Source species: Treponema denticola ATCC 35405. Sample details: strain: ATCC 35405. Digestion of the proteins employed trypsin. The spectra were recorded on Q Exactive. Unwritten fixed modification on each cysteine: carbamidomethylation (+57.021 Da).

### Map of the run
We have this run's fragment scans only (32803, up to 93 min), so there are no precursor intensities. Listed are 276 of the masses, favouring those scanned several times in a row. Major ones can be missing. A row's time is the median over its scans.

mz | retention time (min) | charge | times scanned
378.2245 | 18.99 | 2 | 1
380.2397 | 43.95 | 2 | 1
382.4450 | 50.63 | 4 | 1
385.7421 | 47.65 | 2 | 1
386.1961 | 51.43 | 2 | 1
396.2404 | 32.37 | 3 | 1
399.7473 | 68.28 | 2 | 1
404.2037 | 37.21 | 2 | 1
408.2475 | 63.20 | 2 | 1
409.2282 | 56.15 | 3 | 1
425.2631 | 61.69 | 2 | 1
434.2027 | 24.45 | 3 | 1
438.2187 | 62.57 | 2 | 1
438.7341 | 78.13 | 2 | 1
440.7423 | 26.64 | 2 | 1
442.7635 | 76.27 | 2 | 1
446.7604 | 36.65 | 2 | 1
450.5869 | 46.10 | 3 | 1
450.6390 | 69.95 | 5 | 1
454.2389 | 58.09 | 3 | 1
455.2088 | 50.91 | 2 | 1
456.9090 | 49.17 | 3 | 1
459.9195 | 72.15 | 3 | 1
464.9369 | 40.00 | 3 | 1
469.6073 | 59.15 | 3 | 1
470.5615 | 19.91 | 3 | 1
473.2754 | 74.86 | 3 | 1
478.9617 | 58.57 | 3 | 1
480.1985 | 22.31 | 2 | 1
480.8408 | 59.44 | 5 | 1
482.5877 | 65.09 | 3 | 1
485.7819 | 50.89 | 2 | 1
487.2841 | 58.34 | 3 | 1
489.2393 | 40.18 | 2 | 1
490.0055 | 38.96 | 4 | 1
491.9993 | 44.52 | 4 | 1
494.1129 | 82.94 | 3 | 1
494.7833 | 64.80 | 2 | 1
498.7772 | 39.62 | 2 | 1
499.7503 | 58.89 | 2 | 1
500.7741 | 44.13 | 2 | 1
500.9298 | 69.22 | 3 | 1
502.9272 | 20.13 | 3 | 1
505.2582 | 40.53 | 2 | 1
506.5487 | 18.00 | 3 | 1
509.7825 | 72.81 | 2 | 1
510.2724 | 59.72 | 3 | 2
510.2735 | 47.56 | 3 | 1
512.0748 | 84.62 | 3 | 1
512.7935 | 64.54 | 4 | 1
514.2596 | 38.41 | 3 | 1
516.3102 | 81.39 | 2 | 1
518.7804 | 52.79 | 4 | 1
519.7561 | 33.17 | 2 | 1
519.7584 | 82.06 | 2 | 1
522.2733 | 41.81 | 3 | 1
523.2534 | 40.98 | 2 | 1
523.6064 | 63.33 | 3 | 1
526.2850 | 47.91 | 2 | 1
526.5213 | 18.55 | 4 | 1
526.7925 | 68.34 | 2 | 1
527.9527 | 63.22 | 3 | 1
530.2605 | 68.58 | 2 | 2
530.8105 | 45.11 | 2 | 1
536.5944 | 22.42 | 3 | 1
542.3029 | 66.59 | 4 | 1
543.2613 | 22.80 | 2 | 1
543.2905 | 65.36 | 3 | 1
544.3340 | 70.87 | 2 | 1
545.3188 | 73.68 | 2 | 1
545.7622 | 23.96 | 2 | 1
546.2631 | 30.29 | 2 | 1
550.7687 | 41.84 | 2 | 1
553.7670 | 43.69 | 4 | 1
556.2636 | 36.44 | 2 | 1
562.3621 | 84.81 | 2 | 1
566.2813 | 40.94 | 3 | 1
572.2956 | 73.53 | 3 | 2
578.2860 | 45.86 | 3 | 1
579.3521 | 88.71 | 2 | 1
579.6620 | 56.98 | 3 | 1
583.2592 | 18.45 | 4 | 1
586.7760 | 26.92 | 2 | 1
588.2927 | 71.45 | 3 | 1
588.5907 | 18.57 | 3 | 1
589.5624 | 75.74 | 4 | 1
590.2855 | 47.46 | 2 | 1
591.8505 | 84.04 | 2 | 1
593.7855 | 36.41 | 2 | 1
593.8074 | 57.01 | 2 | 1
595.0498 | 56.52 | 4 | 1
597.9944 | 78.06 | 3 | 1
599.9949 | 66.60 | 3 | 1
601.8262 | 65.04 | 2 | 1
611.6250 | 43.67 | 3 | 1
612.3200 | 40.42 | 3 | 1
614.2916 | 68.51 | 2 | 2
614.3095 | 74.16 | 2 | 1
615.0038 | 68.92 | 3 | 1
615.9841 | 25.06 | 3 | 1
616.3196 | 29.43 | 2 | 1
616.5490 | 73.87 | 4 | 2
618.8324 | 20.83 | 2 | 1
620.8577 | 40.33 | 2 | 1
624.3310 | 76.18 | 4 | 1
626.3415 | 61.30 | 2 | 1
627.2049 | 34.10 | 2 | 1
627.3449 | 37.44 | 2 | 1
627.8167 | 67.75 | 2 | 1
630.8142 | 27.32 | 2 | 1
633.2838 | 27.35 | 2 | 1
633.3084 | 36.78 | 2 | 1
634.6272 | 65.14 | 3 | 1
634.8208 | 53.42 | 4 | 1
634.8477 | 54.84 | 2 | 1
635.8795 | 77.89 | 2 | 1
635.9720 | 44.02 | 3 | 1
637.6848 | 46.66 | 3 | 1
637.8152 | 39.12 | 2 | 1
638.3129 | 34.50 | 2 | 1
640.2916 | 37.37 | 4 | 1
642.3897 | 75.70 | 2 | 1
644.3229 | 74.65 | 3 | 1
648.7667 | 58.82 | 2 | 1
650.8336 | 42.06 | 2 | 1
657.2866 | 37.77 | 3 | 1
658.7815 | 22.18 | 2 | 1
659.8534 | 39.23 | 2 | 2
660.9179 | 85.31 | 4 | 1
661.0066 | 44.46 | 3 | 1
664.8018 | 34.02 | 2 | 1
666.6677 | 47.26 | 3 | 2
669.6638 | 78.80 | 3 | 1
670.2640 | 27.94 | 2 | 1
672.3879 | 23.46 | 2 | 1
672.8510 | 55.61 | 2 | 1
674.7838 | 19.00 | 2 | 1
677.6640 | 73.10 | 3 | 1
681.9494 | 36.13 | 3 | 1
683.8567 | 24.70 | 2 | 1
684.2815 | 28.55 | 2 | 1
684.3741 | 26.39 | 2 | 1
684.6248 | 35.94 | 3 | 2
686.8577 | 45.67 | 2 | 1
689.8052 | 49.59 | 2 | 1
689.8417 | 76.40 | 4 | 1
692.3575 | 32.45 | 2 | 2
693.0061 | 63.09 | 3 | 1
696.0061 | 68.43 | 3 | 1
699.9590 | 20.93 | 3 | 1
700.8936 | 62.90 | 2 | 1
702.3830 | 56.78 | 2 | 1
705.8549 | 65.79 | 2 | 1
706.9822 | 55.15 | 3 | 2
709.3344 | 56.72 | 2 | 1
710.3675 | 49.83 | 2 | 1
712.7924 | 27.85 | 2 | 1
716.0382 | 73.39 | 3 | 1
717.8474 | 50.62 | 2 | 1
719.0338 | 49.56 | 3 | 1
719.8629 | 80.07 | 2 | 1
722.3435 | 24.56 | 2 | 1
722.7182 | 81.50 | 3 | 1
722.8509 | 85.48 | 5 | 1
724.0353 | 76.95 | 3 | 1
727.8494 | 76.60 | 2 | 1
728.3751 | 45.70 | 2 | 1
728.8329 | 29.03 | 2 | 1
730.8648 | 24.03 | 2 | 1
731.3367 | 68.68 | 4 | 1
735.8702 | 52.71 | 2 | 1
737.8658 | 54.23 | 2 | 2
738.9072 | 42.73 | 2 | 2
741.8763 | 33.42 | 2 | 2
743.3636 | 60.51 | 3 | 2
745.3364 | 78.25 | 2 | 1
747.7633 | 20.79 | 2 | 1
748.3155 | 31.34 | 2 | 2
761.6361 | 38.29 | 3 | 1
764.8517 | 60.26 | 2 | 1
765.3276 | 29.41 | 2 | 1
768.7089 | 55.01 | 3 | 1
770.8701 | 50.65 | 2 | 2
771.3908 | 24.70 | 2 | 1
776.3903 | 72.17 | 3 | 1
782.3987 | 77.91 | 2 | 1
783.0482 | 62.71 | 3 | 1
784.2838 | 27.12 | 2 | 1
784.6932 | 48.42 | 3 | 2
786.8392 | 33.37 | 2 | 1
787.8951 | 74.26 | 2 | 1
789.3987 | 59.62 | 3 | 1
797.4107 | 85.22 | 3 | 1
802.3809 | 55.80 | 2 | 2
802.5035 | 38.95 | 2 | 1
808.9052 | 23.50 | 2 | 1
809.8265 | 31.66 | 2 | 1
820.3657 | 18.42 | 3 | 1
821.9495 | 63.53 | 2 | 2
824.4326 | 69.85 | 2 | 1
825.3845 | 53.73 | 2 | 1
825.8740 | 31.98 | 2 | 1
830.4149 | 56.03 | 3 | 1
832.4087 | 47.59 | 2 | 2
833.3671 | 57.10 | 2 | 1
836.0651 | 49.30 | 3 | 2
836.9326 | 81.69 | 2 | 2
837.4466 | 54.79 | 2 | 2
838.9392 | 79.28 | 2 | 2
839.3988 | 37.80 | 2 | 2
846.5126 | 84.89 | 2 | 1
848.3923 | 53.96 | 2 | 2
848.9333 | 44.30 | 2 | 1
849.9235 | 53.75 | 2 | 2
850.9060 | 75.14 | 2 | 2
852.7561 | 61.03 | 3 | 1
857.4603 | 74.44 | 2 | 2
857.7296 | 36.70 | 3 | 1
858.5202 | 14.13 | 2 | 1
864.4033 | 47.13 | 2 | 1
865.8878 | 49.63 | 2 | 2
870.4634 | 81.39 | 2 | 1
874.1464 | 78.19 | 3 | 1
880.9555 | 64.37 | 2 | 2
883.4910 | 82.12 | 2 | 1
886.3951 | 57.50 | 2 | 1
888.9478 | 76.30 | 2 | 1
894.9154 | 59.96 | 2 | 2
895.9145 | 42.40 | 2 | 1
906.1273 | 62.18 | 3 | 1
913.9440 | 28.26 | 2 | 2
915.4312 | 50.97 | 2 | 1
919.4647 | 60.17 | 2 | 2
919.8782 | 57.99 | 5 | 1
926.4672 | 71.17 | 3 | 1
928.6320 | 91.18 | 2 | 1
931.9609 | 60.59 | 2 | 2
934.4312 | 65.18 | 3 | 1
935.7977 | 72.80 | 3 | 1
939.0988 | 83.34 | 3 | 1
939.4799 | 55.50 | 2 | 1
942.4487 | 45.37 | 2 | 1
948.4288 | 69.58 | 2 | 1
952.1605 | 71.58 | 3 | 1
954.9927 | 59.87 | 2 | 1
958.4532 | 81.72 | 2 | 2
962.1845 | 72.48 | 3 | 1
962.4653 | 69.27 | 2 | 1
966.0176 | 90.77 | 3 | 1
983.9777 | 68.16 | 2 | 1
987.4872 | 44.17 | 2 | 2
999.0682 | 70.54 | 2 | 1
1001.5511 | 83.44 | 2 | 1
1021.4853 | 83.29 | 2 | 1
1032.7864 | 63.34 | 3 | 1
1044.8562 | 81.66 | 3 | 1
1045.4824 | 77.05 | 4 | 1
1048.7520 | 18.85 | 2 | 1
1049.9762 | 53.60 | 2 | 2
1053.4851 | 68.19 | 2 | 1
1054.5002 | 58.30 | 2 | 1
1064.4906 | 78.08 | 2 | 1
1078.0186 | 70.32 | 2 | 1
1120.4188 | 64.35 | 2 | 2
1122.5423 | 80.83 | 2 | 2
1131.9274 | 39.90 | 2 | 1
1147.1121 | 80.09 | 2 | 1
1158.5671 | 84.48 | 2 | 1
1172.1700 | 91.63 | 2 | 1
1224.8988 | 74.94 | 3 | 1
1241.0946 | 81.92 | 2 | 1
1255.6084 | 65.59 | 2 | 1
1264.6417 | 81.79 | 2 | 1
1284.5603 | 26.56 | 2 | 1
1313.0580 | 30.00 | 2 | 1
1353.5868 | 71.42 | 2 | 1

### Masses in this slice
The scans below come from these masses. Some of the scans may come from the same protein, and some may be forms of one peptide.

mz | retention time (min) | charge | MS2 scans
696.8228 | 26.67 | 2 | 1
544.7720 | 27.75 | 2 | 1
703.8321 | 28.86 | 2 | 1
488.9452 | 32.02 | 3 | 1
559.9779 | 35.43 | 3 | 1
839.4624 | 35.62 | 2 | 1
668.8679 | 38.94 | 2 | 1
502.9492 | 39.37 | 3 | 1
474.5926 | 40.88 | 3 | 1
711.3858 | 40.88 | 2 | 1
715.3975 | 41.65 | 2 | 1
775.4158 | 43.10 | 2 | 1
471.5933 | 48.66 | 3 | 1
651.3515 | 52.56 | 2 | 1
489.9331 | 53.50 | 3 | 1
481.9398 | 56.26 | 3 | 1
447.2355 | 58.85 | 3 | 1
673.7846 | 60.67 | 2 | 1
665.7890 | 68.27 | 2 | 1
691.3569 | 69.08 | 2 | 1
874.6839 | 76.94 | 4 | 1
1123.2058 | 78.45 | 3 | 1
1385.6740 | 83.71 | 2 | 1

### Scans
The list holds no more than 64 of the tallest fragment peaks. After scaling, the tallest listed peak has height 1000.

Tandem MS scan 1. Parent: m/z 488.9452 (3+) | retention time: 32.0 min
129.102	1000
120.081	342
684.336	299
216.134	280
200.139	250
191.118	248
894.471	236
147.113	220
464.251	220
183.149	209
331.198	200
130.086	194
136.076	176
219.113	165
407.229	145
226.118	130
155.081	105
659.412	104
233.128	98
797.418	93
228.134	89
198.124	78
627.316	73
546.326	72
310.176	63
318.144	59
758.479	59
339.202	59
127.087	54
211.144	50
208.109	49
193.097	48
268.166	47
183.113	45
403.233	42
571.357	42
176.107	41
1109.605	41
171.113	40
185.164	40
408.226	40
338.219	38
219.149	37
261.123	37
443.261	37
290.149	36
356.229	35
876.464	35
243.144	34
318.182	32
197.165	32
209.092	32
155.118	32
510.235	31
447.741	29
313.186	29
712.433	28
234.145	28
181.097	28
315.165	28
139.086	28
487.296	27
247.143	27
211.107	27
Top hit: KNISKPIGYGPYK
Confidence in the match: 0.99
From: Peptide ABC transporter, peptide-binding protein OppA (oppA, Q73NT1)
Peak identities:
129.102  y1-H2O
130.086  y1-NH3
136.076  immonium Y
147.113  y1
226.118  b2-NH3
243.144  b2
268.166  int. PIG
310.176  y2
313.186  int. SKP
315.165  int. NIS
318.144  int. YGP
338.219  b3-H2O
339.202  b3-NH3
356.229  b3
407.229  y3
443.261  b4
447.741  y8(2+)
464.251  y4
571.357  b5
627.316  y5
684.336  y6
797.418  y7
894.471  y8
1109.605  y10

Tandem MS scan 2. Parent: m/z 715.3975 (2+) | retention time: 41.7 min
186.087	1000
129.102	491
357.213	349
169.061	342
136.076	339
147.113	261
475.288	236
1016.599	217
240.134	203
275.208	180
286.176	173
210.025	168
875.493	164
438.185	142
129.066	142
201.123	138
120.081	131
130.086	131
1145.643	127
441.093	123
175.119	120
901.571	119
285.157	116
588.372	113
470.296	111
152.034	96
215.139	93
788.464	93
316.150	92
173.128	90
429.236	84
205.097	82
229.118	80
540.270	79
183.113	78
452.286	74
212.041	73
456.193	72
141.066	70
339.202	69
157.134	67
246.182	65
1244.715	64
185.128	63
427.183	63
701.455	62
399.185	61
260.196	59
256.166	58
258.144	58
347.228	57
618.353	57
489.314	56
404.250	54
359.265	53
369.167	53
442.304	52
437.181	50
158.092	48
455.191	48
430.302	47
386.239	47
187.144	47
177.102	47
Top hit: GQVEDSLLIAEKK
Confidence in the match: 0.99
From: Peptide ABC transporter, peptide-binding protein OppA (oppA, Q73NT1)
Peak identities:
129.102  y1-H2O
130.086  y1-NH3
147.113  y1
158.092  a2
169.061  b2-NH3
186.087  b2
275.208  y2
285.157  b3
316.150  int. DSL
386.239  y3-H2O
404.250  y3
429.236  int. DSLL
475.288  y4
588.372  y5
701.455  y6
901.571  y8
1016.599  y9
1145.643  y10
1244.715  y11

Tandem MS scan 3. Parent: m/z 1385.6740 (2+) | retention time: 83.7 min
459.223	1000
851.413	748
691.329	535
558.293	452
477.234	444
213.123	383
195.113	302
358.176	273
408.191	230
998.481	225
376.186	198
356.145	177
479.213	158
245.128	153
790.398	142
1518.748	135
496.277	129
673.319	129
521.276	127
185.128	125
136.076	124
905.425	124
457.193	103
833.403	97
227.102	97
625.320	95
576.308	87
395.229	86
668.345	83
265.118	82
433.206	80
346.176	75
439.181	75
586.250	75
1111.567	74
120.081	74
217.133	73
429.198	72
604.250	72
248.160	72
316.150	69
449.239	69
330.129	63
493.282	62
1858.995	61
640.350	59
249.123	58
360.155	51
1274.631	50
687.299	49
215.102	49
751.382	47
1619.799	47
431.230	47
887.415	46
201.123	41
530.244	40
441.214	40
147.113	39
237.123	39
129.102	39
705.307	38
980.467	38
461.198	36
Top hit: [Delta:H(2)C(2)]-VSYTVDVDVFTPFYLFPEETFTK
Confidence in the match: 0.90
From: Peptide ABC transporter, peptide-binding protein OppA (oppA, Q73NT1)
Peak identities:
120.081  immonium F
129.102  y1-H2O
136.076  immonium Y
147.113  y1
185.128  a2
195.113  b2-H2O
201.123  int. TV
213.123  b2
215.102  int. VD
217.133  int. PF-CO
227.102  int. PE
237.123  int. YT-CO
245.128  int. PF
248.160  y2
249.123  int. FT
265.118  int. YT
316.150  int. TVD
330.129  int. DVD
346.176  int. FTP
356.145  int. PEE
358.176  b3-H2O
376.186  b3
395.229  y3
408.191  int. PFY
429.198  int. VDVD
449.239  a4
457.193  int. PEET
459.223  b4-H2O
477.234  b4
479.213  int. YTVD
496.277  y4
521.276  int. PFYL
558.293  b5-H2O
576.308  b5
625.320  y5
668.345  int. PFYLF
673.319  b6-H2O
691.329  b6
705.307  int. PEETFT
790.398  b7
833.403  y7-H2O
851.413  y7
887.415  b8-H2O
905.425  b8
980.467  y8-H2O
998.481  y8
1111.567  y9
1274.631  y10
1518.748  y12
1619.799  y13

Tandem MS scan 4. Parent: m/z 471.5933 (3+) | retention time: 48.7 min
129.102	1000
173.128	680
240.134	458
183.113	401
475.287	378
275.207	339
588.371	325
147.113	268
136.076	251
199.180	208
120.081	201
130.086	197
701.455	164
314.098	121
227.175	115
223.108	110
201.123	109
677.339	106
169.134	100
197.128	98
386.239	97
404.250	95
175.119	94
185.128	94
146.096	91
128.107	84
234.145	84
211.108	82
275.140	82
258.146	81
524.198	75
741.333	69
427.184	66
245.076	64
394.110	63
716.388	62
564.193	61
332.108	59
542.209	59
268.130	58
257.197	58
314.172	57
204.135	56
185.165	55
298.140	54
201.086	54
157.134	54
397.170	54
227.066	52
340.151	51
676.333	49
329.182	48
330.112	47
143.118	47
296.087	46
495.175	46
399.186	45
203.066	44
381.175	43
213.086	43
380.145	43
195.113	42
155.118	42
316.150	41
Relative to scan 2, the neutral mass is about 17.02 Da lighter. Shared peaks include scan 2's y1, y2, y3, y4, y5 and y6. Moved by the same mass: scan 2's b3 to 268.130.
Top hit: GQ[Ammonia-loss]VEDSLLIAEKK
Confidence in the match: 0.70
From: Peptide ABC transporter, peptide-binding protein OppA (oppA, Q73NT1), if the peptide is right
Peak identities:
129.102  y1-H2O
130.086  y1-NH3
147.113  y1
240.134  a3
257.197  y2-H2O
268.130  b3
275.207  y2
298.140  int. DSL-H2O
314.098  int. EDS-H2O
314.172  int. IAE
316.150  int. DSL
329.182  int. AEK
332.108  int. EDS
340.151  int. Q[Ammonia-loss]VE
380.145  b4-NH3
386.239  y3-H2O
397.170  b4
404.250  y3
475.287  y4
495.175  b5-NH3
588.371  y5
701.455  y6

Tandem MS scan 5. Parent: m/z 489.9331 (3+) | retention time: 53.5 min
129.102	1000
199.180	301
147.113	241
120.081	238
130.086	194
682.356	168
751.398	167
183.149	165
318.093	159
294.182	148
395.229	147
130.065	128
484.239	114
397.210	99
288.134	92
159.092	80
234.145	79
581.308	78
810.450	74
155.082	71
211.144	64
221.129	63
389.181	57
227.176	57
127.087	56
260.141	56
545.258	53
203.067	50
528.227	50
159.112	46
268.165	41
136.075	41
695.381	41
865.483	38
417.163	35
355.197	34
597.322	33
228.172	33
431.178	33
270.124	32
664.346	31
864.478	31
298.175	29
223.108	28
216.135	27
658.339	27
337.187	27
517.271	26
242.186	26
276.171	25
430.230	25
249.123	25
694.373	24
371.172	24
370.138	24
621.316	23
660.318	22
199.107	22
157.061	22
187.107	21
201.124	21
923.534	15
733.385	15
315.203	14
Top hit: KVSDDLKTWTFK
Confidence in the match: 0.99
From: Peptide ABC transporter, peptide-binding protein OppA (oppA, Q73NT1)
Peak identities:
120.081  immonium F
129.102  y1-H2O
130.086  y1-NH3
147.113  y1
159.092  immonium W
211.144  b2-NH3
228.172  b2
276.171  y2-H2O
294.182  y2
298.175  b3-NH3
315.203  b3
318.093  int. SDD
371.172  int. TWT-H2O
389.181  int. TWT
395.229  y3
417.163  int. VSDD
430.230  b4
431.178  int. SDDL
528.227  b5-NH3
545.258  b5
581.308  y4
658.339  b6
664.346  y5-H2O
682.356  y5
810.450  y6
923.534  y7
Probable co-eluting peptide: ILGPLSYSK [z=2] - b2 227.176, y2 234.145, y3 397.210, y4 484.239, y5 597.322, y6 694.373, y7 751.398, y8 864.478

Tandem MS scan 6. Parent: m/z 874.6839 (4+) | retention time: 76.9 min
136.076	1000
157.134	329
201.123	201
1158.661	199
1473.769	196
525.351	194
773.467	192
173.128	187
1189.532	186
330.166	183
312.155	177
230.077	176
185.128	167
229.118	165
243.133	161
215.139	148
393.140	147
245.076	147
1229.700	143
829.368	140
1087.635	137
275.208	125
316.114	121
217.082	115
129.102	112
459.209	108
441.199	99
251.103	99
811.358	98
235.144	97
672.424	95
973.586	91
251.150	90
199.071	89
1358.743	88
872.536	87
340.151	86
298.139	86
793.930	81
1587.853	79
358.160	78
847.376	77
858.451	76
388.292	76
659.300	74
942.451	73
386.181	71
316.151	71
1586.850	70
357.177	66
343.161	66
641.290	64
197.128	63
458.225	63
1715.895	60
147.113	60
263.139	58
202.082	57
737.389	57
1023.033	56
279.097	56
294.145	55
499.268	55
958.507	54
Top hit: ALGDTGGSSTINDYVESIEIDEAANTVTFHLKK
Confidence in the match: 0.99
From: Peptide ABC transporter, peptide-binding protein OppA (oppA, Q73NT1)
Peak identities:
129.102  y1-H2O
136.076  immonium Y
147.113  y1
157.134  a2
173.128  int. SI-CO
185.128  b2
197.128  int. TI-H2O
199.071  int. DT-H2O
201.123  int. SI
202.082  int. GGS
215.139  int. TI
217.082  int. DT
229.118  int. VE
230.077  int. ND
235.144  int. YV-CO
243.133  int. IE
245.076  int. DE
251.103  int. DY-CO
251.150  int. HL
263.139  int. YV
275.208  y2
279.097  int. DY
298.139  int. VES-H2O
312.155  int. ESI-H2O
316.114  int. DEA
316.151  int. VES
330.166  int. ESI
340.151  int. EID-H2O
343.161  int. IND
357.177  b4
358.160  int. EID
386.181  int. TFH
388.292  y3
393.140  int. NDY
458.225  b5
459.209  int. ESIE
499.268  int. TFHL
525.351  y4
641.290  b8-H2O
659.300  b8
672.424  y5
737.389  y13(2+)
773.467  y6
793.930  y14(2+)
829.368  b10-H2O
847.376  b10
858.451  y15(2+)
872.536  y7
942.451  b11-H2O
958.507  y17(2+)
973.586  y8
1023.033  y18(2+)
1087.635  y9
1158.661  y10
1189.532  b13
1229.700  y11
1358.743  y12
1473.769  y13
1586.850  y14
1587.853  y14 13C
1715.895  y15

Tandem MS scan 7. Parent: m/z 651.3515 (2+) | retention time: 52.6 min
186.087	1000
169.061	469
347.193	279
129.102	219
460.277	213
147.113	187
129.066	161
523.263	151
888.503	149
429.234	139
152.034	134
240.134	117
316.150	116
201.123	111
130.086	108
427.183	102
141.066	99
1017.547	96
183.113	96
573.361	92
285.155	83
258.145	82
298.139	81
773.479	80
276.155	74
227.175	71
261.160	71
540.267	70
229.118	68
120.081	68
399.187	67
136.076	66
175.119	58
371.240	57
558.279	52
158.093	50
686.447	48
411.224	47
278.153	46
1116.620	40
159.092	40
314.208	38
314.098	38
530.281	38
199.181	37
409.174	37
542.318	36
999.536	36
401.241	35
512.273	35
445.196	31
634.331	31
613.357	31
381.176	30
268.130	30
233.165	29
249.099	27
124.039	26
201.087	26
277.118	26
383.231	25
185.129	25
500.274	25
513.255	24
Compared with scan 2, the neutral mass is about 128.09 Da lighter. The peaks in common include scan 2's b2, b3 and y1. Shifted by that mass: that scan's y3 to 276.155 (y2 here), y4 to 347.193 (y3 here), y5 to 460.277 (y4 here), y6 to 573.361 (y5 here), y8 to 773.479 (y7 here).
Top hit: GQVEDSLLIAEK
Confidence in the match: 0.99
From: Peptide ABC transporter, peptide-binding protein OppA (oppA, Q73NT1)
Peak identities:
129.102  y1-H2O
130.086  y1-NH3
147.113  y1
158.093  a2
169.061  b2-NH3
183.113  int. SL-H2O
185.129  int. IA
186.087  b2
199.181  int. LL-CO
201.087  int. AE
201.123  int. SL
227.175  int. LL
229.118  int. VE
258.145  y2-H2O
268.130  b3-NH3
276.155  y2
285.155  b3
298.139  int. DSL-H2O
314.208  int. SLL
316.150  int. DSL
347.193  y3
429.234  int. DSLL
445.196  int. EDSL
460.277  y4
500.274  y9-H2O(2+)
573.361  y5
686.447  y6
773.479  y7
888.503  y8
999.536  y9-H2O
1017.547  y9
1116.620  y10

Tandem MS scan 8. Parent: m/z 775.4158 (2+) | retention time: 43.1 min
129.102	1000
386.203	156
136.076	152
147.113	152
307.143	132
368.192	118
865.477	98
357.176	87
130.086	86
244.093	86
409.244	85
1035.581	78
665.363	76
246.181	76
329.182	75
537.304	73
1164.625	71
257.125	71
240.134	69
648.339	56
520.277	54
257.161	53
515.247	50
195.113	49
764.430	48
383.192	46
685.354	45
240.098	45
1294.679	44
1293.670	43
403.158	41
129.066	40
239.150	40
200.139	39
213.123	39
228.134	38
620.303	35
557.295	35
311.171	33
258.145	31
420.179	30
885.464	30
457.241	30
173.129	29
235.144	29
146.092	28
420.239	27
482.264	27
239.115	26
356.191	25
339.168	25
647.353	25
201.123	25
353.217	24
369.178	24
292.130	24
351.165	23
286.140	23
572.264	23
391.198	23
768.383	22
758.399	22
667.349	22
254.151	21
Top hit: GAKEEGITVQQYVK
Confidence in the match: 0.99
From: Peptide ABC transporter, peptide-binding protein OppA (oppA, Q73NT1)
Peak identities:
129.066  b2
129.102  y1-H2O
130.086  y1-NH3
136.076  immonium Y
147.113  y1
173.129  int. TV-CO
200.139  int. AK
201.123  int. TV
228.134  int. VQ
239.150  b3-H2O
240.134  b3-NH3
246.181  y2
257.125  int. QQ
257.161  b3
258.145  int. KE
292.130  int. QY
311.171  int. AKE-H2O
329.182  int. AKE
356.191  int. VQQ
368.192  b4-H2O
369.178  b4-NH3
386.203  b4
391.198  int. QYV
409.244  y3
457.241  int. TVQQ
515.247  b5
520.277  y4-NH3
537.304  y4
572.264  b6
648.339  y5-NH3
665.363  y5
667.349  b7-H2O
685.354  b7
764.430  y6
768.383  b8-H2O
865.477  y7
885.464  b9
1035.581  y9
1164.625  y10
1293.670  y11
1294.679  y11 13C

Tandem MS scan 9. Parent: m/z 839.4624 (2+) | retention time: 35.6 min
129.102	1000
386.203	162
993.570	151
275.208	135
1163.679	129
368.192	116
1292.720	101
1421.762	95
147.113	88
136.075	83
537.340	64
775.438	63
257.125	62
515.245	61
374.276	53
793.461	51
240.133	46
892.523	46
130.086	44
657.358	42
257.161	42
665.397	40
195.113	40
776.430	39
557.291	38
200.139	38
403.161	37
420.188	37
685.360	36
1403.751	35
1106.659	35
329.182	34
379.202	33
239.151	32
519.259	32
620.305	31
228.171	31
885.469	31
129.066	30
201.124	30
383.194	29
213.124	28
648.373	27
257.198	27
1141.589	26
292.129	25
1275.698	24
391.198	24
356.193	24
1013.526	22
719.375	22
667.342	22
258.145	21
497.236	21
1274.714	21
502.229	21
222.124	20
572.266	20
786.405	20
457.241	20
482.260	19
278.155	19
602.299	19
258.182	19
Against scan 8, this peptide measures about 128.09 Da heavier. The peaks in common include that scan's b2, b3, b4, b5, b6, b9 and y1. Moved by the same mass: scan 8's y2 to 374.276 (y3 here), y3 to 537.340 (y4 here), y4 to 665.397 (y5 here), y5 to 793.461 (y6 here), y6 to 892.523 (y7 here).
Top hit: GAKEEGITVQQYVKK
Confidence in the match: 0.99
From: Peptide ABC transporter, peptide-binding protein OppA (oppA, Q73NT1)
Peak identities:
129.066  b2
129.102  y1-H2O
130.086  y1-NH3
136.075  immonium Y
147.113  y1
200.139  int. AK
201.124  int. TV
228.171  int. VK
239.151  b3-H2O
240.133  b3-NH3
257.125  int. QQ
257.161  b3
257.198  y2-H2O
258.145  int. KE
258.182  y2-NH3
275.208  y2
292.129  int. QY
329.182  int. AKE
356.193  int. VQQ
368.192  b4-H2O
374.276  y3
386.203  b4
391.198  int. QYV
420.188  int. QQY
457.241  int. TVQQ
497.236  b5-H2O
515.245  b5
519.259  int. VQQY
537.340  y4
572.266  b6
648.373  y5-NH3
665.397  y5
667.342  b7-H2O
775.438  y13(2+)
776.430  y6-NH3
786.405  b8
793.461  y6
885.469  b9
892.523  y7
993.570  y8
1013.526  b10
1106.659  y9
1141.589  b11
1163.679  y10
1274.714  y11-H2O
1275.698  y11-NH3
1292.720  y11
1403.751  y12-H2O
1421.762  y12

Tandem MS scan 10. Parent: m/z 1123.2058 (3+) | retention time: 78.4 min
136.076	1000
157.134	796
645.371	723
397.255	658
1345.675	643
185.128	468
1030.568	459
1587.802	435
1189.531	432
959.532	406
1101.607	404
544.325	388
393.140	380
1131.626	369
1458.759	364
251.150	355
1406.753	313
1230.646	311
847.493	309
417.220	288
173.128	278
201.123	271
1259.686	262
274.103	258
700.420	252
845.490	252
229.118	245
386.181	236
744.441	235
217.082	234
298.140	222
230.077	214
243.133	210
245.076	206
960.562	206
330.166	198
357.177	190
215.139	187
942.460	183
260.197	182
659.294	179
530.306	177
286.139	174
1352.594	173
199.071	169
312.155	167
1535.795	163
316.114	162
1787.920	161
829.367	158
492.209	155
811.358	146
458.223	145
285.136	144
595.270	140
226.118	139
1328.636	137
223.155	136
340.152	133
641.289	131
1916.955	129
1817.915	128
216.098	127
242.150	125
Relative to scan 6, this peptide measures about 128.11 Da lighter. The peaks in common include that scan's b2, b4, b5, b8 and b13. Shifted by that mass: that scan's y5 to 544.325 (y4 here), y6 to 645.371 (y5 here), y7 to 744.441 (y6 here), y8 to 845.490 (y7 here), y9 to 959.532 (y8 here).
Top hit: ALGDTGGSSTINDYVESIEIDEAANTVTFHLK
Confidence in the match: 0.99
From: Peptide ABC transporter, peptide-binding protein OppA (oppA, Q73NT1)
Peak identities:
136.076  immonium Y
157.134  a2
173.128  int. SI-CO
185.128  b2
199.071  int. DT-H2O
201.123  int. SI
215.139  int. TI
216.098  int. NT
217.082  int. DT
223.155  int. HL-CO
229.118  int. VE
230.077  int. ND
242.150  b3
243.133  int. IE
245.076  int. DE
251.150  int. HL
260.197  y2
274.103  int. GDT
285.136  int. FH
286.139  int. LGD
312.155  int. ESI-H2O
316.114  int. DEA
330.166  int. ESI
357.177  b4
386.181  int. TFH
393.140  int. NDY
397.255  y3
458.223  b5
492.209  int. NDYV
544.325  y4
641.289  b8-H2O
645.371  y5
659.294  b8
744.441  y6
829.367  b10-H2O
845.490  y7
942.460  b11-H2O
959.532  y8
1030.568  y9
1101.607  y10
1189.531  b13
1230.646  y11
1328.636  y12-NH3
1345.675  y12
1352.594  b14
1458.759  y13
1587.802  y14
1787.920  y16
1916.955  y17

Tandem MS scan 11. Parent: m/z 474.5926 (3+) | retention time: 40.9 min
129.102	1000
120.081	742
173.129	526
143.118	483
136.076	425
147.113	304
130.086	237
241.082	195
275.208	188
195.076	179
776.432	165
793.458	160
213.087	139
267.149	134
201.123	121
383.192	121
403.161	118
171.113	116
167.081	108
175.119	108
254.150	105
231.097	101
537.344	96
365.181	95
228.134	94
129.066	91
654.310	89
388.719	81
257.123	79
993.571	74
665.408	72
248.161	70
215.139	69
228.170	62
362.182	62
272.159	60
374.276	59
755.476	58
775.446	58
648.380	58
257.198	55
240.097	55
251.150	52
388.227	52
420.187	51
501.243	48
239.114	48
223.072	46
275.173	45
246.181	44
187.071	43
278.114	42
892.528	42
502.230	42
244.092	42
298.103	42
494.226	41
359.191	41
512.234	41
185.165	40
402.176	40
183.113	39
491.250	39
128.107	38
Against scan 9, this peptide measures about 256.15 Da lighter. The peaks in common include that scan's y1, y2, y3, y4, y5, y6, y7 and y8.
Top hit: EEGITVQQYVKK
Confidence in the match: 0.99
From: Peptide ABC transporter, peptide-binding protein OppA (oppA, Q73NT1)
Peak identities:
129.102  y1-H2O
130.086  y1-NH3
136.076  immonium Y
147.113  y1
231.097  a2
241.082  b2-H2O
254.150  int. GIT-H2O
257.198  y2-H2O
272.159  int. GIT
275.208  y2
298.103  b3-H2O
374.276  y3
388.719  y6-NH3(2+)
420.187  int. QQY
512.234  b5-H2O
537.344  y4
648.380  y5-NH3
665.408  y5
776.432  y6-NH3
793.458  y6
892.528  y7
993.571  y8

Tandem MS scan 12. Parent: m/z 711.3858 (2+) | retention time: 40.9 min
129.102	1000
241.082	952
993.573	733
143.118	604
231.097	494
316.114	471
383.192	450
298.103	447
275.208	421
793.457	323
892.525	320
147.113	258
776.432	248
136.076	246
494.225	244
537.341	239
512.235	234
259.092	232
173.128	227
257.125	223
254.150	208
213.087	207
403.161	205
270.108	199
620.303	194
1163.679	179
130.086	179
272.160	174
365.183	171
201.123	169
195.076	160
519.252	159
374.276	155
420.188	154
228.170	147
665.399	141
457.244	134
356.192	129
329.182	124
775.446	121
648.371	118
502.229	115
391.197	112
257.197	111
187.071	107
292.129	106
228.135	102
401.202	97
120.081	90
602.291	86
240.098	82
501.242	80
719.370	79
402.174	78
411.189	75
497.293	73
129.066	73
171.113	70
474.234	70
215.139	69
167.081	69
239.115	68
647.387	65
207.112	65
The same neutral mass as scan 11, in a different charge state and at about the same time. Shared peaks include scan 11's y1, y2, y3, y4, y5, y6, y7 and y8.
Top hit: EEGITVQQYVKK
Confidence in the match: 0.99
From: Peptide ABC transporter, peptide-binding protein OppA (oppA, Q73NT1)
Peak identities:
129.102  y1-H2O
130.086  y1-NH3
136.076  immonium Y
143.118  int. GI-CO
147.113  y1
171.113  int. GI
173.128  int. TV-CO
187.071  int. EG
201.123  int. TV
215.139  int. IT
228.135  int. VQ
228.170  int. VK
231.097  a2
241.082  b2-H2O
254.150  int. GIT-H2O
257.125  int. QQ
257.197  y2-H2O
259.092  b2
272.160  int. GIT
275.208  y2
292.129  int. QY
298.103  b3-H2O
316.114  b3
329.182  int. TVQ
356.192  int. VQQ
374.276  y3
391.197  int. QYV
401.202  int. EGIT
411.189  b4-H2O
420.188  int. QQY
457.244  int. TVQQ
497.293  y8(2+)
512.235  b5-H2O
519.252  int. VQQY
537.341  y4
648.371  y5-NH3
665.399  y5
776.432  y6-NH3
793.457  y6
892.525  y7
993.573  y8
1163.679  y10

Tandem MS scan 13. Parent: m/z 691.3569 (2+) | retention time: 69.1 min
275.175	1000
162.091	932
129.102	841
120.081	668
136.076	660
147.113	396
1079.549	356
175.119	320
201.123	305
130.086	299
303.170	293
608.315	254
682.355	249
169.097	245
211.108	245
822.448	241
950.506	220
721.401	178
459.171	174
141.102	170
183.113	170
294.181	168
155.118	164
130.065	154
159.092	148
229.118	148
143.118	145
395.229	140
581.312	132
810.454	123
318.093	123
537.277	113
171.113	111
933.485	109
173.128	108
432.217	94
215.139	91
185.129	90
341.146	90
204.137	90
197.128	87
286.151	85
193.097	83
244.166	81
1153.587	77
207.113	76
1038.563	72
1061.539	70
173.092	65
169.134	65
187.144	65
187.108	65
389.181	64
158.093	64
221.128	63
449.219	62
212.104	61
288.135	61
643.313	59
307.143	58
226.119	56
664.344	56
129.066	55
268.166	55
Compared with scan 5, this peptide measures about 86.08 Da lighter. Shared peaks include that scan's y1, y2, y3, y4, y5 and y6. Shifted by that mass: that scan's b3 to 229.118 (b2 here), b5 to 459.171 (b4 here).
Top hit: [Acetyl]-VSDDLKTWTFK
Confidence in the match: 0.90
From: Peptide ABC transporter, peptide-binding protein OppA (oppA, Q73NT1)
Peak identities:
120.081  immonium F
129.102  y1-H2O
130.086  y1-NH3
147.113  y1
159.092  immonium W
201.123  a2
211.108  b2-H2O
229.118  b2
294.181  y2
318.093  int. SDD
389.181  int. TWT
395.229  y3
459.171  b4
581.312  y4
664.344  y5-H2O
682.355  y5
810.454  y6
1038.563  y8
1153.587  y9

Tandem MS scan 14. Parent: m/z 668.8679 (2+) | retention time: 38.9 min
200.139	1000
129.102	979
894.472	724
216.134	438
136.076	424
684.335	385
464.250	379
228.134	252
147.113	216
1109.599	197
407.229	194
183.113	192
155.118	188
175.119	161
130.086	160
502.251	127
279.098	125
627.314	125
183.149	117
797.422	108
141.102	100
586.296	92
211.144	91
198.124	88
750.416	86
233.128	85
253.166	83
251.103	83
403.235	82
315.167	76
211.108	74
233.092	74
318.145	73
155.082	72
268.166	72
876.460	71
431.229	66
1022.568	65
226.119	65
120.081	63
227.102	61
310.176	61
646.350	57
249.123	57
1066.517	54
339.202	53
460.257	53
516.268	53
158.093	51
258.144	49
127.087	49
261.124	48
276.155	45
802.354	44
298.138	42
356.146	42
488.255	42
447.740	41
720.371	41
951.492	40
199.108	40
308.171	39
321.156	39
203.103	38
Compared with scan 1, this peptide measures about 128.09 Da lighter. Recurring here: that scan's y3, y4, y5, y6, y7, y8, y8(2+) and y10. Shifted by that mass: that scan's b3 to 228.134 (b2 here), b4 to 315.167 (b3 here).
Top hit: NISKPIGYGPYK
Confidence in the match: 0.99
From: Peptide ABC transporter, peptide-binding protein OppA (oppA, Q73NT1)
Peak identities:
127.087  int. GP-CO
129.102  y1-H2O
130.086  y1-NH3
136.076  immonium Y
147.113  y1
155.082  int. GP
183.149  int. PI-CO
198.124  int. SK-H2O
200.139  a2
211.108  b2-NH3
211.144  int. PI
216.134  int. SK
228.134  b2
233.128  int. PY-CO
261.124  int. PY
268.166  int. PIG
298.138  b3-NH3
310.176  y2
315.167  b3
318.145  int. YGP
407.229  y3
431.229  int. PIGY
447.740  y8(2+)
464.250  y4
627.314  y5
684.335  y6
797.422  y7
894.472  y8
1022.568  y9
1109.599  y10

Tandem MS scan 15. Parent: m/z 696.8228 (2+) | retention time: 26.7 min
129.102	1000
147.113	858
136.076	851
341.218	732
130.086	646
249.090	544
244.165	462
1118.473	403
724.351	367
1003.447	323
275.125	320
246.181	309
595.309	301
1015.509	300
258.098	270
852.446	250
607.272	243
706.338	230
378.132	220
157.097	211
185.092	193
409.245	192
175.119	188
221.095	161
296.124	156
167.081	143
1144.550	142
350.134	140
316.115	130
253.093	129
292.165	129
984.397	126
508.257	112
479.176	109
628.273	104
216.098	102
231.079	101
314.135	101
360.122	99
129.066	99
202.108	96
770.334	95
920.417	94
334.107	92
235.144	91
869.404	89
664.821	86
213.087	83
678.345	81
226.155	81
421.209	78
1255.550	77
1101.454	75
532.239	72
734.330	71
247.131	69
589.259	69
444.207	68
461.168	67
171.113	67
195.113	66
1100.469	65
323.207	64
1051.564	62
Top hit: M[Oxidation]TEYKEGEYVK
Confidence in the match: 0.99
From: Peptide ABC transporter, peptide-binding protein OppA (oppA, Q73NT1)
Peak identities:
129.102  y1-H2O
130.086  y1-NH3
136.076  immonium Y
147.113  y1
185.092  b2-CH4SO
221.095  a2
231.079  b2-H2O
246.181  y2
249.090  b2
292.165  int. YK
314.135  b3-CH4SO
316.115  int. EGE
350.134  a3
360.122  b3-H2O
378.132  b3
409.245  y3
421.209  int. EYK
444.207  int. KEGE
479.176  int. EGEY
508.257  y8(2+)
595.309  y5
664.821  p-CH4SO(2+)
706.338  y6-H2O
724.351  y6
734.330  b6-CH4SO
852.446  y7
984.397  b8
1015.509  y8
1144.550  y9

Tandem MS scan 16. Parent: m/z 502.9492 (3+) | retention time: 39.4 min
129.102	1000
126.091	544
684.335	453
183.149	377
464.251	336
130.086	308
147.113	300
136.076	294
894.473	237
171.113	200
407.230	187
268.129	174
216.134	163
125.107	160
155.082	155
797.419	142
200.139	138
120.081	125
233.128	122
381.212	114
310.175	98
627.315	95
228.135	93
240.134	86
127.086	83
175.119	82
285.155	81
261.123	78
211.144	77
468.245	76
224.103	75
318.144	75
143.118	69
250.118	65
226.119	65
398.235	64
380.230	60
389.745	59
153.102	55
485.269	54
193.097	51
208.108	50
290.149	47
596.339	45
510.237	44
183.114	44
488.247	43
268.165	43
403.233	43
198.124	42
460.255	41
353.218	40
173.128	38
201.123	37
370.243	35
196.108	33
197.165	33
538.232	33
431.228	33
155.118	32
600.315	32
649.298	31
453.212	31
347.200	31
Relative to scan 1, the neutral mass is about 42.01 Da heavier. The peaks in common include that scan's y1, y2, y3, y4, y5, y6, y7 and y8. Moved by the same mass: that scan's b2 to 285.155, b3 to 398.235, b4 to 485.269.
Top hit: [Acetyl]-KNISKPIGYGPYK
Confidence in the match: 0.90
From: Peptide ABC transporter, peptide-binding protein OppA (oppA, Q73NT1)
Peak identities:
127.086  int. GP-CO
129.102  y1-H2O
130.086  y1-NH3
136.076  immonium Y
143.118  a1
147.113  y1
155.082  int. GP
171.113  b1
173.128  int. IS-CO
183.114  int. IS-H2O
183.149  int. PI-CO
198.124  int. SK-H2O
200.139  int. NI-CO
201.123  int. IS
211.144  int. PI
216.134  int. SK
228.135  int. NI
233.128  int. PY-CO
261.123  int. PY
268.129  b2-NH3
268.165  int. PIG
285.155  b2
310.175  y2
318.144  int. YGP
347.200  b6-NH3(2+)
370.243  a3
380.230  b3-H2O
381.212  b3-NH3
398.235  b3
407.230  y3
431.228  int. PIGY
464.251  y4
468.245  b4-NH3
485.269  b4
488.247  int. PIGYG
596.339  b5-NH3
627.315  y5
684.335  y6
797.419  y7
894.473  y8

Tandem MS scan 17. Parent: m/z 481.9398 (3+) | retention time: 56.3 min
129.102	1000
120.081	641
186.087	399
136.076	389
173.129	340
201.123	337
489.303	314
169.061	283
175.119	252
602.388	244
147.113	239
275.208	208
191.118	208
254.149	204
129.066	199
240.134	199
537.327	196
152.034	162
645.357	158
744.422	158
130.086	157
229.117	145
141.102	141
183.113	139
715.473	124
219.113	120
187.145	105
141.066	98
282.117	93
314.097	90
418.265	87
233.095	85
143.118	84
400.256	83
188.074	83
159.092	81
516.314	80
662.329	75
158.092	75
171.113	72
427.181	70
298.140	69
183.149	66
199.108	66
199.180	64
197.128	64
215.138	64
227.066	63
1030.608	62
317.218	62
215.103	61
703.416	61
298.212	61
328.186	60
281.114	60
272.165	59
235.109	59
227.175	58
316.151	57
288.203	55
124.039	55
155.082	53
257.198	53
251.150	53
Compared with scan 2, the neutral mass is about 14.02 Da heavier. Recurring here: scan 2's b2, y1 and y2. Moved by the same mass: that scan's y3 to 418.265, y4 to 489.303, y5 to 602.388, y6 to 715.473, y9 to 1030.608.
Top hit: GQVEDSLLIAE[Methyl]KK
Confidence in the match: 0.90
From: Peptide ABC transporter, peptide-binding protein OppA (oppA, Q73NT1)
Peak identities:
129.102  y1-H2O
130.086  y1-NH3
147.113  y1
158.092  a2
169.061  b2-NH3
186.087  b2
201.123  y3-NH3(2+)
257.198  y2-H2O
275.208  y2
298.140  int. DSL-H2O
298.212  int. LIA
316.151  int. DSL
328.186  int. IAE[Methyl]
400.256  y3-H2O
418.265  y3
489.303  y4
602.388  y5
715.473  y6
1030.608  y9

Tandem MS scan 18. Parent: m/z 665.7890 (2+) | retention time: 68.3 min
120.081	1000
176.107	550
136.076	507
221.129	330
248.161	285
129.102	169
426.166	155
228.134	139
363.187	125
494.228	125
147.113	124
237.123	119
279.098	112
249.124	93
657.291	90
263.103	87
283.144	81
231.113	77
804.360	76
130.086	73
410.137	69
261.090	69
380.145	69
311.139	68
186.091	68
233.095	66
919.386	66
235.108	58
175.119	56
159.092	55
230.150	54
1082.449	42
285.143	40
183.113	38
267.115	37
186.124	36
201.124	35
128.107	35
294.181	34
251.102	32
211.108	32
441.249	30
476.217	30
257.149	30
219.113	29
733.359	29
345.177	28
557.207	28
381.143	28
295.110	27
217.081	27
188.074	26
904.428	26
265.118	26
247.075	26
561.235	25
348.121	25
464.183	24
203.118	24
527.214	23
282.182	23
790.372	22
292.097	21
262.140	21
Top hit: FTYDFYMDTK
Confidence in the match: 0.99
From: Peptide ABC transporter, peptide-binding protein OppA (oppA, Q73NT1)
Peak identities:
120.081  immonium F
129.102  y1-H2O
130.086  y1-NH3
136.076  immonium Y
147.113  y1
217.081  int. DT
221.129  a2
230.150  y2-H2O
231.113  b2-H2O
235.108  int. DF-CO
237.123  int. TY-CO
247.075  int. MD
248.161  y2
249.124  b2
251.102  int. YD-CO
263.103  int. DF
265.118  int. TY
267.115  int. YM-CO
279.098  int. YD
283.144  int. FY-CO
295.110  int. YM
311.139  int. FY
345.177  y3-H2O
348.121  int. MDT
363.187  y3
380.145  int. TYD
410.137  int. YMD
426.166  int. YDF
476.217  y4-H2O
494.228  y4
527.214  b4
557.207  int. DFYM
657.291  y5
804.360  y6
919.386  y7
1082.449  y8

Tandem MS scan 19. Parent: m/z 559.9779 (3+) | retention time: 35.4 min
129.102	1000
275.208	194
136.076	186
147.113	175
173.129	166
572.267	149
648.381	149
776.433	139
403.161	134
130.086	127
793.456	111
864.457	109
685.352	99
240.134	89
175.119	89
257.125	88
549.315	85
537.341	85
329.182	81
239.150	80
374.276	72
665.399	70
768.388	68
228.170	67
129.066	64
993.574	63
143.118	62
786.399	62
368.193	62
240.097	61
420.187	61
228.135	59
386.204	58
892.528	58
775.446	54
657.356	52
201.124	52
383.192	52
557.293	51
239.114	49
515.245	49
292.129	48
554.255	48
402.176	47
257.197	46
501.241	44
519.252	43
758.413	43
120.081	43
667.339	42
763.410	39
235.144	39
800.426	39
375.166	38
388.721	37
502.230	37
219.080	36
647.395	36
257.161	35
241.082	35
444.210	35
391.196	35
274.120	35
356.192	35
The same neutral mass as scan 9, in a different charge state and at about the same time. Shared peaks include scan 9's y1, y2, y3, y4, y5, y6, y7 and y8.
Top hit: GAKEEGITVQQYVKK
Confidence in the match: 0.99
From: Peptide ABC transporter, peptide-binding protein OppA (oppA, Q73NT1)
Peak identities:
120.081  b3-H2O(2+)
129.066  b2
129.102  y1-H2O
130.086  y1-NH3
136.076  immonium Y
147.113  y1
173.129  int. TV-CO
201.124  int. TV
228.135  int. VQ
228.170  int. VK
239.150  b3-H2O
240.134  b3-NH3
257.125  int. QQ
257.161  b3
257.197  y2-H2O
275.208  y2
292.129  int. QY
329.182  int. AKE
356.192  int. VQQ
368.193  b4-H2O
374.276  y3
386.204  b4
388.721  y6-NH3(2+)
391.196  int. QYV
420.187  int. QQY
444.210  int. KEEG
515.245  b5
537.341  y4
554.255  b6-H2O
572.267  b6
657.356  a7
665.399  y5
667.339  b7-H2O
685.352  b7
768.388  b8-H2O
776.433  y6-NH3
786.399  b8
793.456  y6
892.528  y7
993.574  y8
Probable co-eluting peptide: QKTDVGAFVR [z=2] - y1 175.119, y5 549.315, y6 648.381, y7 763.410, y8 864.457

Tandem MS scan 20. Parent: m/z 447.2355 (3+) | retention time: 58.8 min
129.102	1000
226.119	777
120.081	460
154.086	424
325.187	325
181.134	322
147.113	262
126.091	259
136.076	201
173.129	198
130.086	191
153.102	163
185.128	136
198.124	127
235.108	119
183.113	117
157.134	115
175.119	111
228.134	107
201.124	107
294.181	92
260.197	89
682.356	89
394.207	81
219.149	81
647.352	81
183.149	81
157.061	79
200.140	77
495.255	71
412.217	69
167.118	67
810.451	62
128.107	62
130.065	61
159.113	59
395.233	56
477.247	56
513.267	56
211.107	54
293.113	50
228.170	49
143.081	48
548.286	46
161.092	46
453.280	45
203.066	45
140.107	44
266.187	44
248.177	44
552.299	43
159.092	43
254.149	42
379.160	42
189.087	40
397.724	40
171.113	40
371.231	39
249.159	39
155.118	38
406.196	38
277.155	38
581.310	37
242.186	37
Against scan 13, this peptide measures about 42.01 Da lighter. Recurring here: scan 13's y1, y2, y3, y4, y5 and y6.
Top hit: VSDDLKTWTFK
Confidence in the match: 0.99
From: Peptide ABC transporter, peptide-binding protein OppA (oppA, Q73NT1)
Peak identities:
120.081  immonium F
129.102  y1-H2O
130.086  y1-NH3
147.113  y1
159.092  immonium W
159.113  a2
277.155  y2-NH3
294.181  y2
395.233  y3
581.310  y4
682.356  y5
810.451  y6

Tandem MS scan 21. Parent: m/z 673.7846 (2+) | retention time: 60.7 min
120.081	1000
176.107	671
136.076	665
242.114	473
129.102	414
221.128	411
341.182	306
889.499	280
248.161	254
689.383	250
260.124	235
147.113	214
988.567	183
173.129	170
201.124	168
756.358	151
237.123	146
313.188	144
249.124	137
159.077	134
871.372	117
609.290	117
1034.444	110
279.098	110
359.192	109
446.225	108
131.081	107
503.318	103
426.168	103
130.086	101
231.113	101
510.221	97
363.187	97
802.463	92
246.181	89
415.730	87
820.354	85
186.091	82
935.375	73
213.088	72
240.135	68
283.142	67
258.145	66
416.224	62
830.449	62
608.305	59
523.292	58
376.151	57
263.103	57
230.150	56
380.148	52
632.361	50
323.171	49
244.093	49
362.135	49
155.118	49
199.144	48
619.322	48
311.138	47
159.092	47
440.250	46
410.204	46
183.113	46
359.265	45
Relative to scan 18, the neutral mass is about 15.99 Da heavier. Shared peaks include that scan's b2, y1, y2 and y3. Shifted by that mass: that scan's y4 to 510.221, y6 to 820.354, y7 to 935.375.
Top hit: FTYDFYM[Oxidation]DTK
Confidence in the match: 0.99
From: Peptide ABC transporter, peptide-binding protein OppA (oppA, Q73NT1)
Peak identities:
120.081  immonium F
129.102  y1-H2O
130.086  y1-NH3
136.076  immonium Y
147.113  y1
221.128  a2
230.150  y2-H2O
231.113  b2-H2O
248.161  y2
249.124  b2
363.187  y3
426.168  int. YDF
446.225  y4-CH4SO
510.221  y4
609.290  y5-CH4SO
756.358  y6-CH4SO
820.354  y6
935.375  y7
1034.444  y8-CH4SO

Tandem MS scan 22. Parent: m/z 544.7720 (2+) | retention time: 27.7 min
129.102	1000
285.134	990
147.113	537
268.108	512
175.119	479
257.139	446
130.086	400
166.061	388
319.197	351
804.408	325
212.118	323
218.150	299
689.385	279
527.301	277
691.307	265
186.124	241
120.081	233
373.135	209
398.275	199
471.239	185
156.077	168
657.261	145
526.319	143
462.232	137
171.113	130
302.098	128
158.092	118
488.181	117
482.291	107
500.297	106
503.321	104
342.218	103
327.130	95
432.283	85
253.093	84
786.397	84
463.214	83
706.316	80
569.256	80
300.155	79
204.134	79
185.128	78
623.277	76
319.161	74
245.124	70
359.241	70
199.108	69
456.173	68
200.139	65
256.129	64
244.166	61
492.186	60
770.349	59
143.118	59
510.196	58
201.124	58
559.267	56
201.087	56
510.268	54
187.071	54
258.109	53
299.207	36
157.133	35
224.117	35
Top hit: FHN[Deamidated]GEALTAK
Confidence in the match: 0.99
From: Peptide ABC transporter, peptide-binding protein OppA (oppA, Q73NT1)
Peak identities:
120.081  immonium F
129.102  y1-H2O
130.086  y1-NH3
147.113  y1
157.133  int. AL-CO
185.128  int. AL
187.071  int. GE
200.139  y2-H2O
201.087  int. EA
201.124  y2-NH3
218.150  y2
253.093  int. HN[Deamidated]
257.139  a2
258.109  int. GEA
285.134  b2
302.098  int. N[Deamidated]GE
319.197  y3
373.135  int. N[Deamidated]GEA
432.283  y4
462.232  y9-H2O(2+)
463.214  b9-NH3(2+)
471.239  y9(2+)
503.321  y5
657.261  b6
689.385  y7
770.349  b7
786.397  y8-H2O
804.408  y8

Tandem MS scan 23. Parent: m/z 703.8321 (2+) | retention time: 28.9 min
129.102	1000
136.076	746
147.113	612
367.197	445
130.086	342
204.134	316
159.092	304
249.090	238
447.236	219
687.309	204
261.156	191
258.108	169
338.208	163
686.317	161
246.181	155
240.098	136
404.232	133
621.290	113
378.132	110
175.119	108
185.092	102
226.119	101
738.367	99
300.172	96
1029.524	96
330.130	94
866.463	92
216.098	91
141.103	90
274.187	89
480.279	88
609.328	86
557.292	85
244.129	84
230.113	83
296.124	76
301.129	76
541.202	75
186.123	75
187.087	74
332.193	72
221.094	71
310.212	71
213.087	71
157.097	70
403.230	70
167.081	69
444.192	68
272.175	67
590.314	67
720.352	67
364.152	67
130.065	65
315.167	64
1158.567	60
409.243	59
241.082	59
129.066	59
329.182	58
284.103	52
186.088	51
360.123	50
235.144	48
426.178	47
Against scan 15, this peptide measures about 14.02 Da heavier. The peaks in common include that scan's b2, b3, y1, y2 and y3. Moved by the same mass: scan 15's y5 to 609.328, y6 to 738.367, y7 to 866.463, y8 to 1029.524, y9 to 1158.567.
Top hit: M[Oxidation]TEYKEGE[Methyl]YVK
Confidence in the match: 0.80
Alternative assignments: M[Oxidation]TEYKE[Methyl]GEYVK 0.05
From: Peptide ABC transporter, peptide-binding protein OppA (oppA, Q73NT1)
Peak identities for the leading candidate:
129.102  y1-H2O
130.086  y1-NH3
136.076  immonium Y
147.113  y1
185.092  b2-CH4SO
221.094  a2
246.181  y2
249.090  b2
315.167  int. KEG
330.130  int. EGE[Methyl]
360.123  b3-H2O
364.152  int. GE[Methyl]Y
378.132  b3
409.243  y3
541.202  b4
609.328  y5
720.352  y6-H2O
738.367  y6
866.463  y7
1029.524  y8
1158.567  y9

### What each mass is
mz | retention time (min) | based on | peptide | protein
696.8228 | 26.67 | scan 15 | M[Oxidation]TEYKEGEYVK | oppA
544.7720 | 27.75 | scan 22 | FHN[Deamidated]GEALTAK | oppA
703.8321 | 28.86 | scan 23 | M[Oxidation]TEYKEGE[Methyl]YVK (site uncertain) | oppA
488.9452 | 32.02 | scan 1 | KNISKPIGYGPYK | oppA
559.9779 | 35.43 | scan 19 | GAKEEGITVQQYVKK | oppA
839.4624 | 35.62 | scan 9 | GAKEEGITVQQYVKK | oppA
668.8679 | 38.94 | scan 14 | NISKPIGYGPYK | oppA
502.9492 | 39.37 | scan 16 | [Acetyl]-KNISKPIGYGPYK | oppA
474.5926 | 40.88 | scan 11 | EEGITVQQYVKK | oppA
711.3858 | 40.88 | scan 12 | EEGITVQQYVKK | oppA
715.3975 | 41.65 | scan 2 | GQVEDSLLIAEKK | oppA
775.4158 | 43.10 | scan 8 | GAKEEGITVQQYVK | oppA
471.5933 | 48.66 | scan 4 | GQ[Ammonia-loss]VEDSLLIAEKK (uncertain) | oppA, if the peptide is right
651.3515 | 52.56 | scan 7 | GQVEDSLLIAEK | oppA
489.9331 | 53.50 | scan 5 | KVSDDLKTWTFK | oppA
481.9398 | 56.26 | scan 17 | GQVEDSLLIAE[Methyl]KK | oppA
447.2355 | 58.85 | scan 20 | VSDDLKTWTFK | oppA
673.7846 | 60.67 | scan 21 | FTYDFYM[Oxidation]DTK | oppA
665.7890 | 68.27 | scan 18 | FTYDFYMDTK | oppA
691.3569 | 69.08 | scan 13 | [Acetyl]-VSDDLKTWTFK | oppA
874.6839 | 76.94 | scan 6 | ALGDTGGSSTINDYVESIEIDEAANTVTFHLKK | oppA
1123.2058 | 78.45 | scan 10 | ALGDTGGSSTINDYVESIEIDEAANTVTFHLK | oppA
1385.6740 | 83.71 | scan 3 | [Delta:H(2)C(2)]-VSYTVDVDVFTPFYLFPEETFTK | oppA

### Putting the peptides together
- Scans 1, 2, 3, 5, 6, 7, 8, 9, 10, 11, 12, 13, 14, 15, 16, 17, 18, 19, 20, 21, 22 and 23: 15 peptides of Peptide ABC transporter, peptide-binding protein OppA (oppA, Q73NT1). These scans cover residues 74-97, 104-113 and 117-220 of its 591 residues. Scan 4 may belong here too.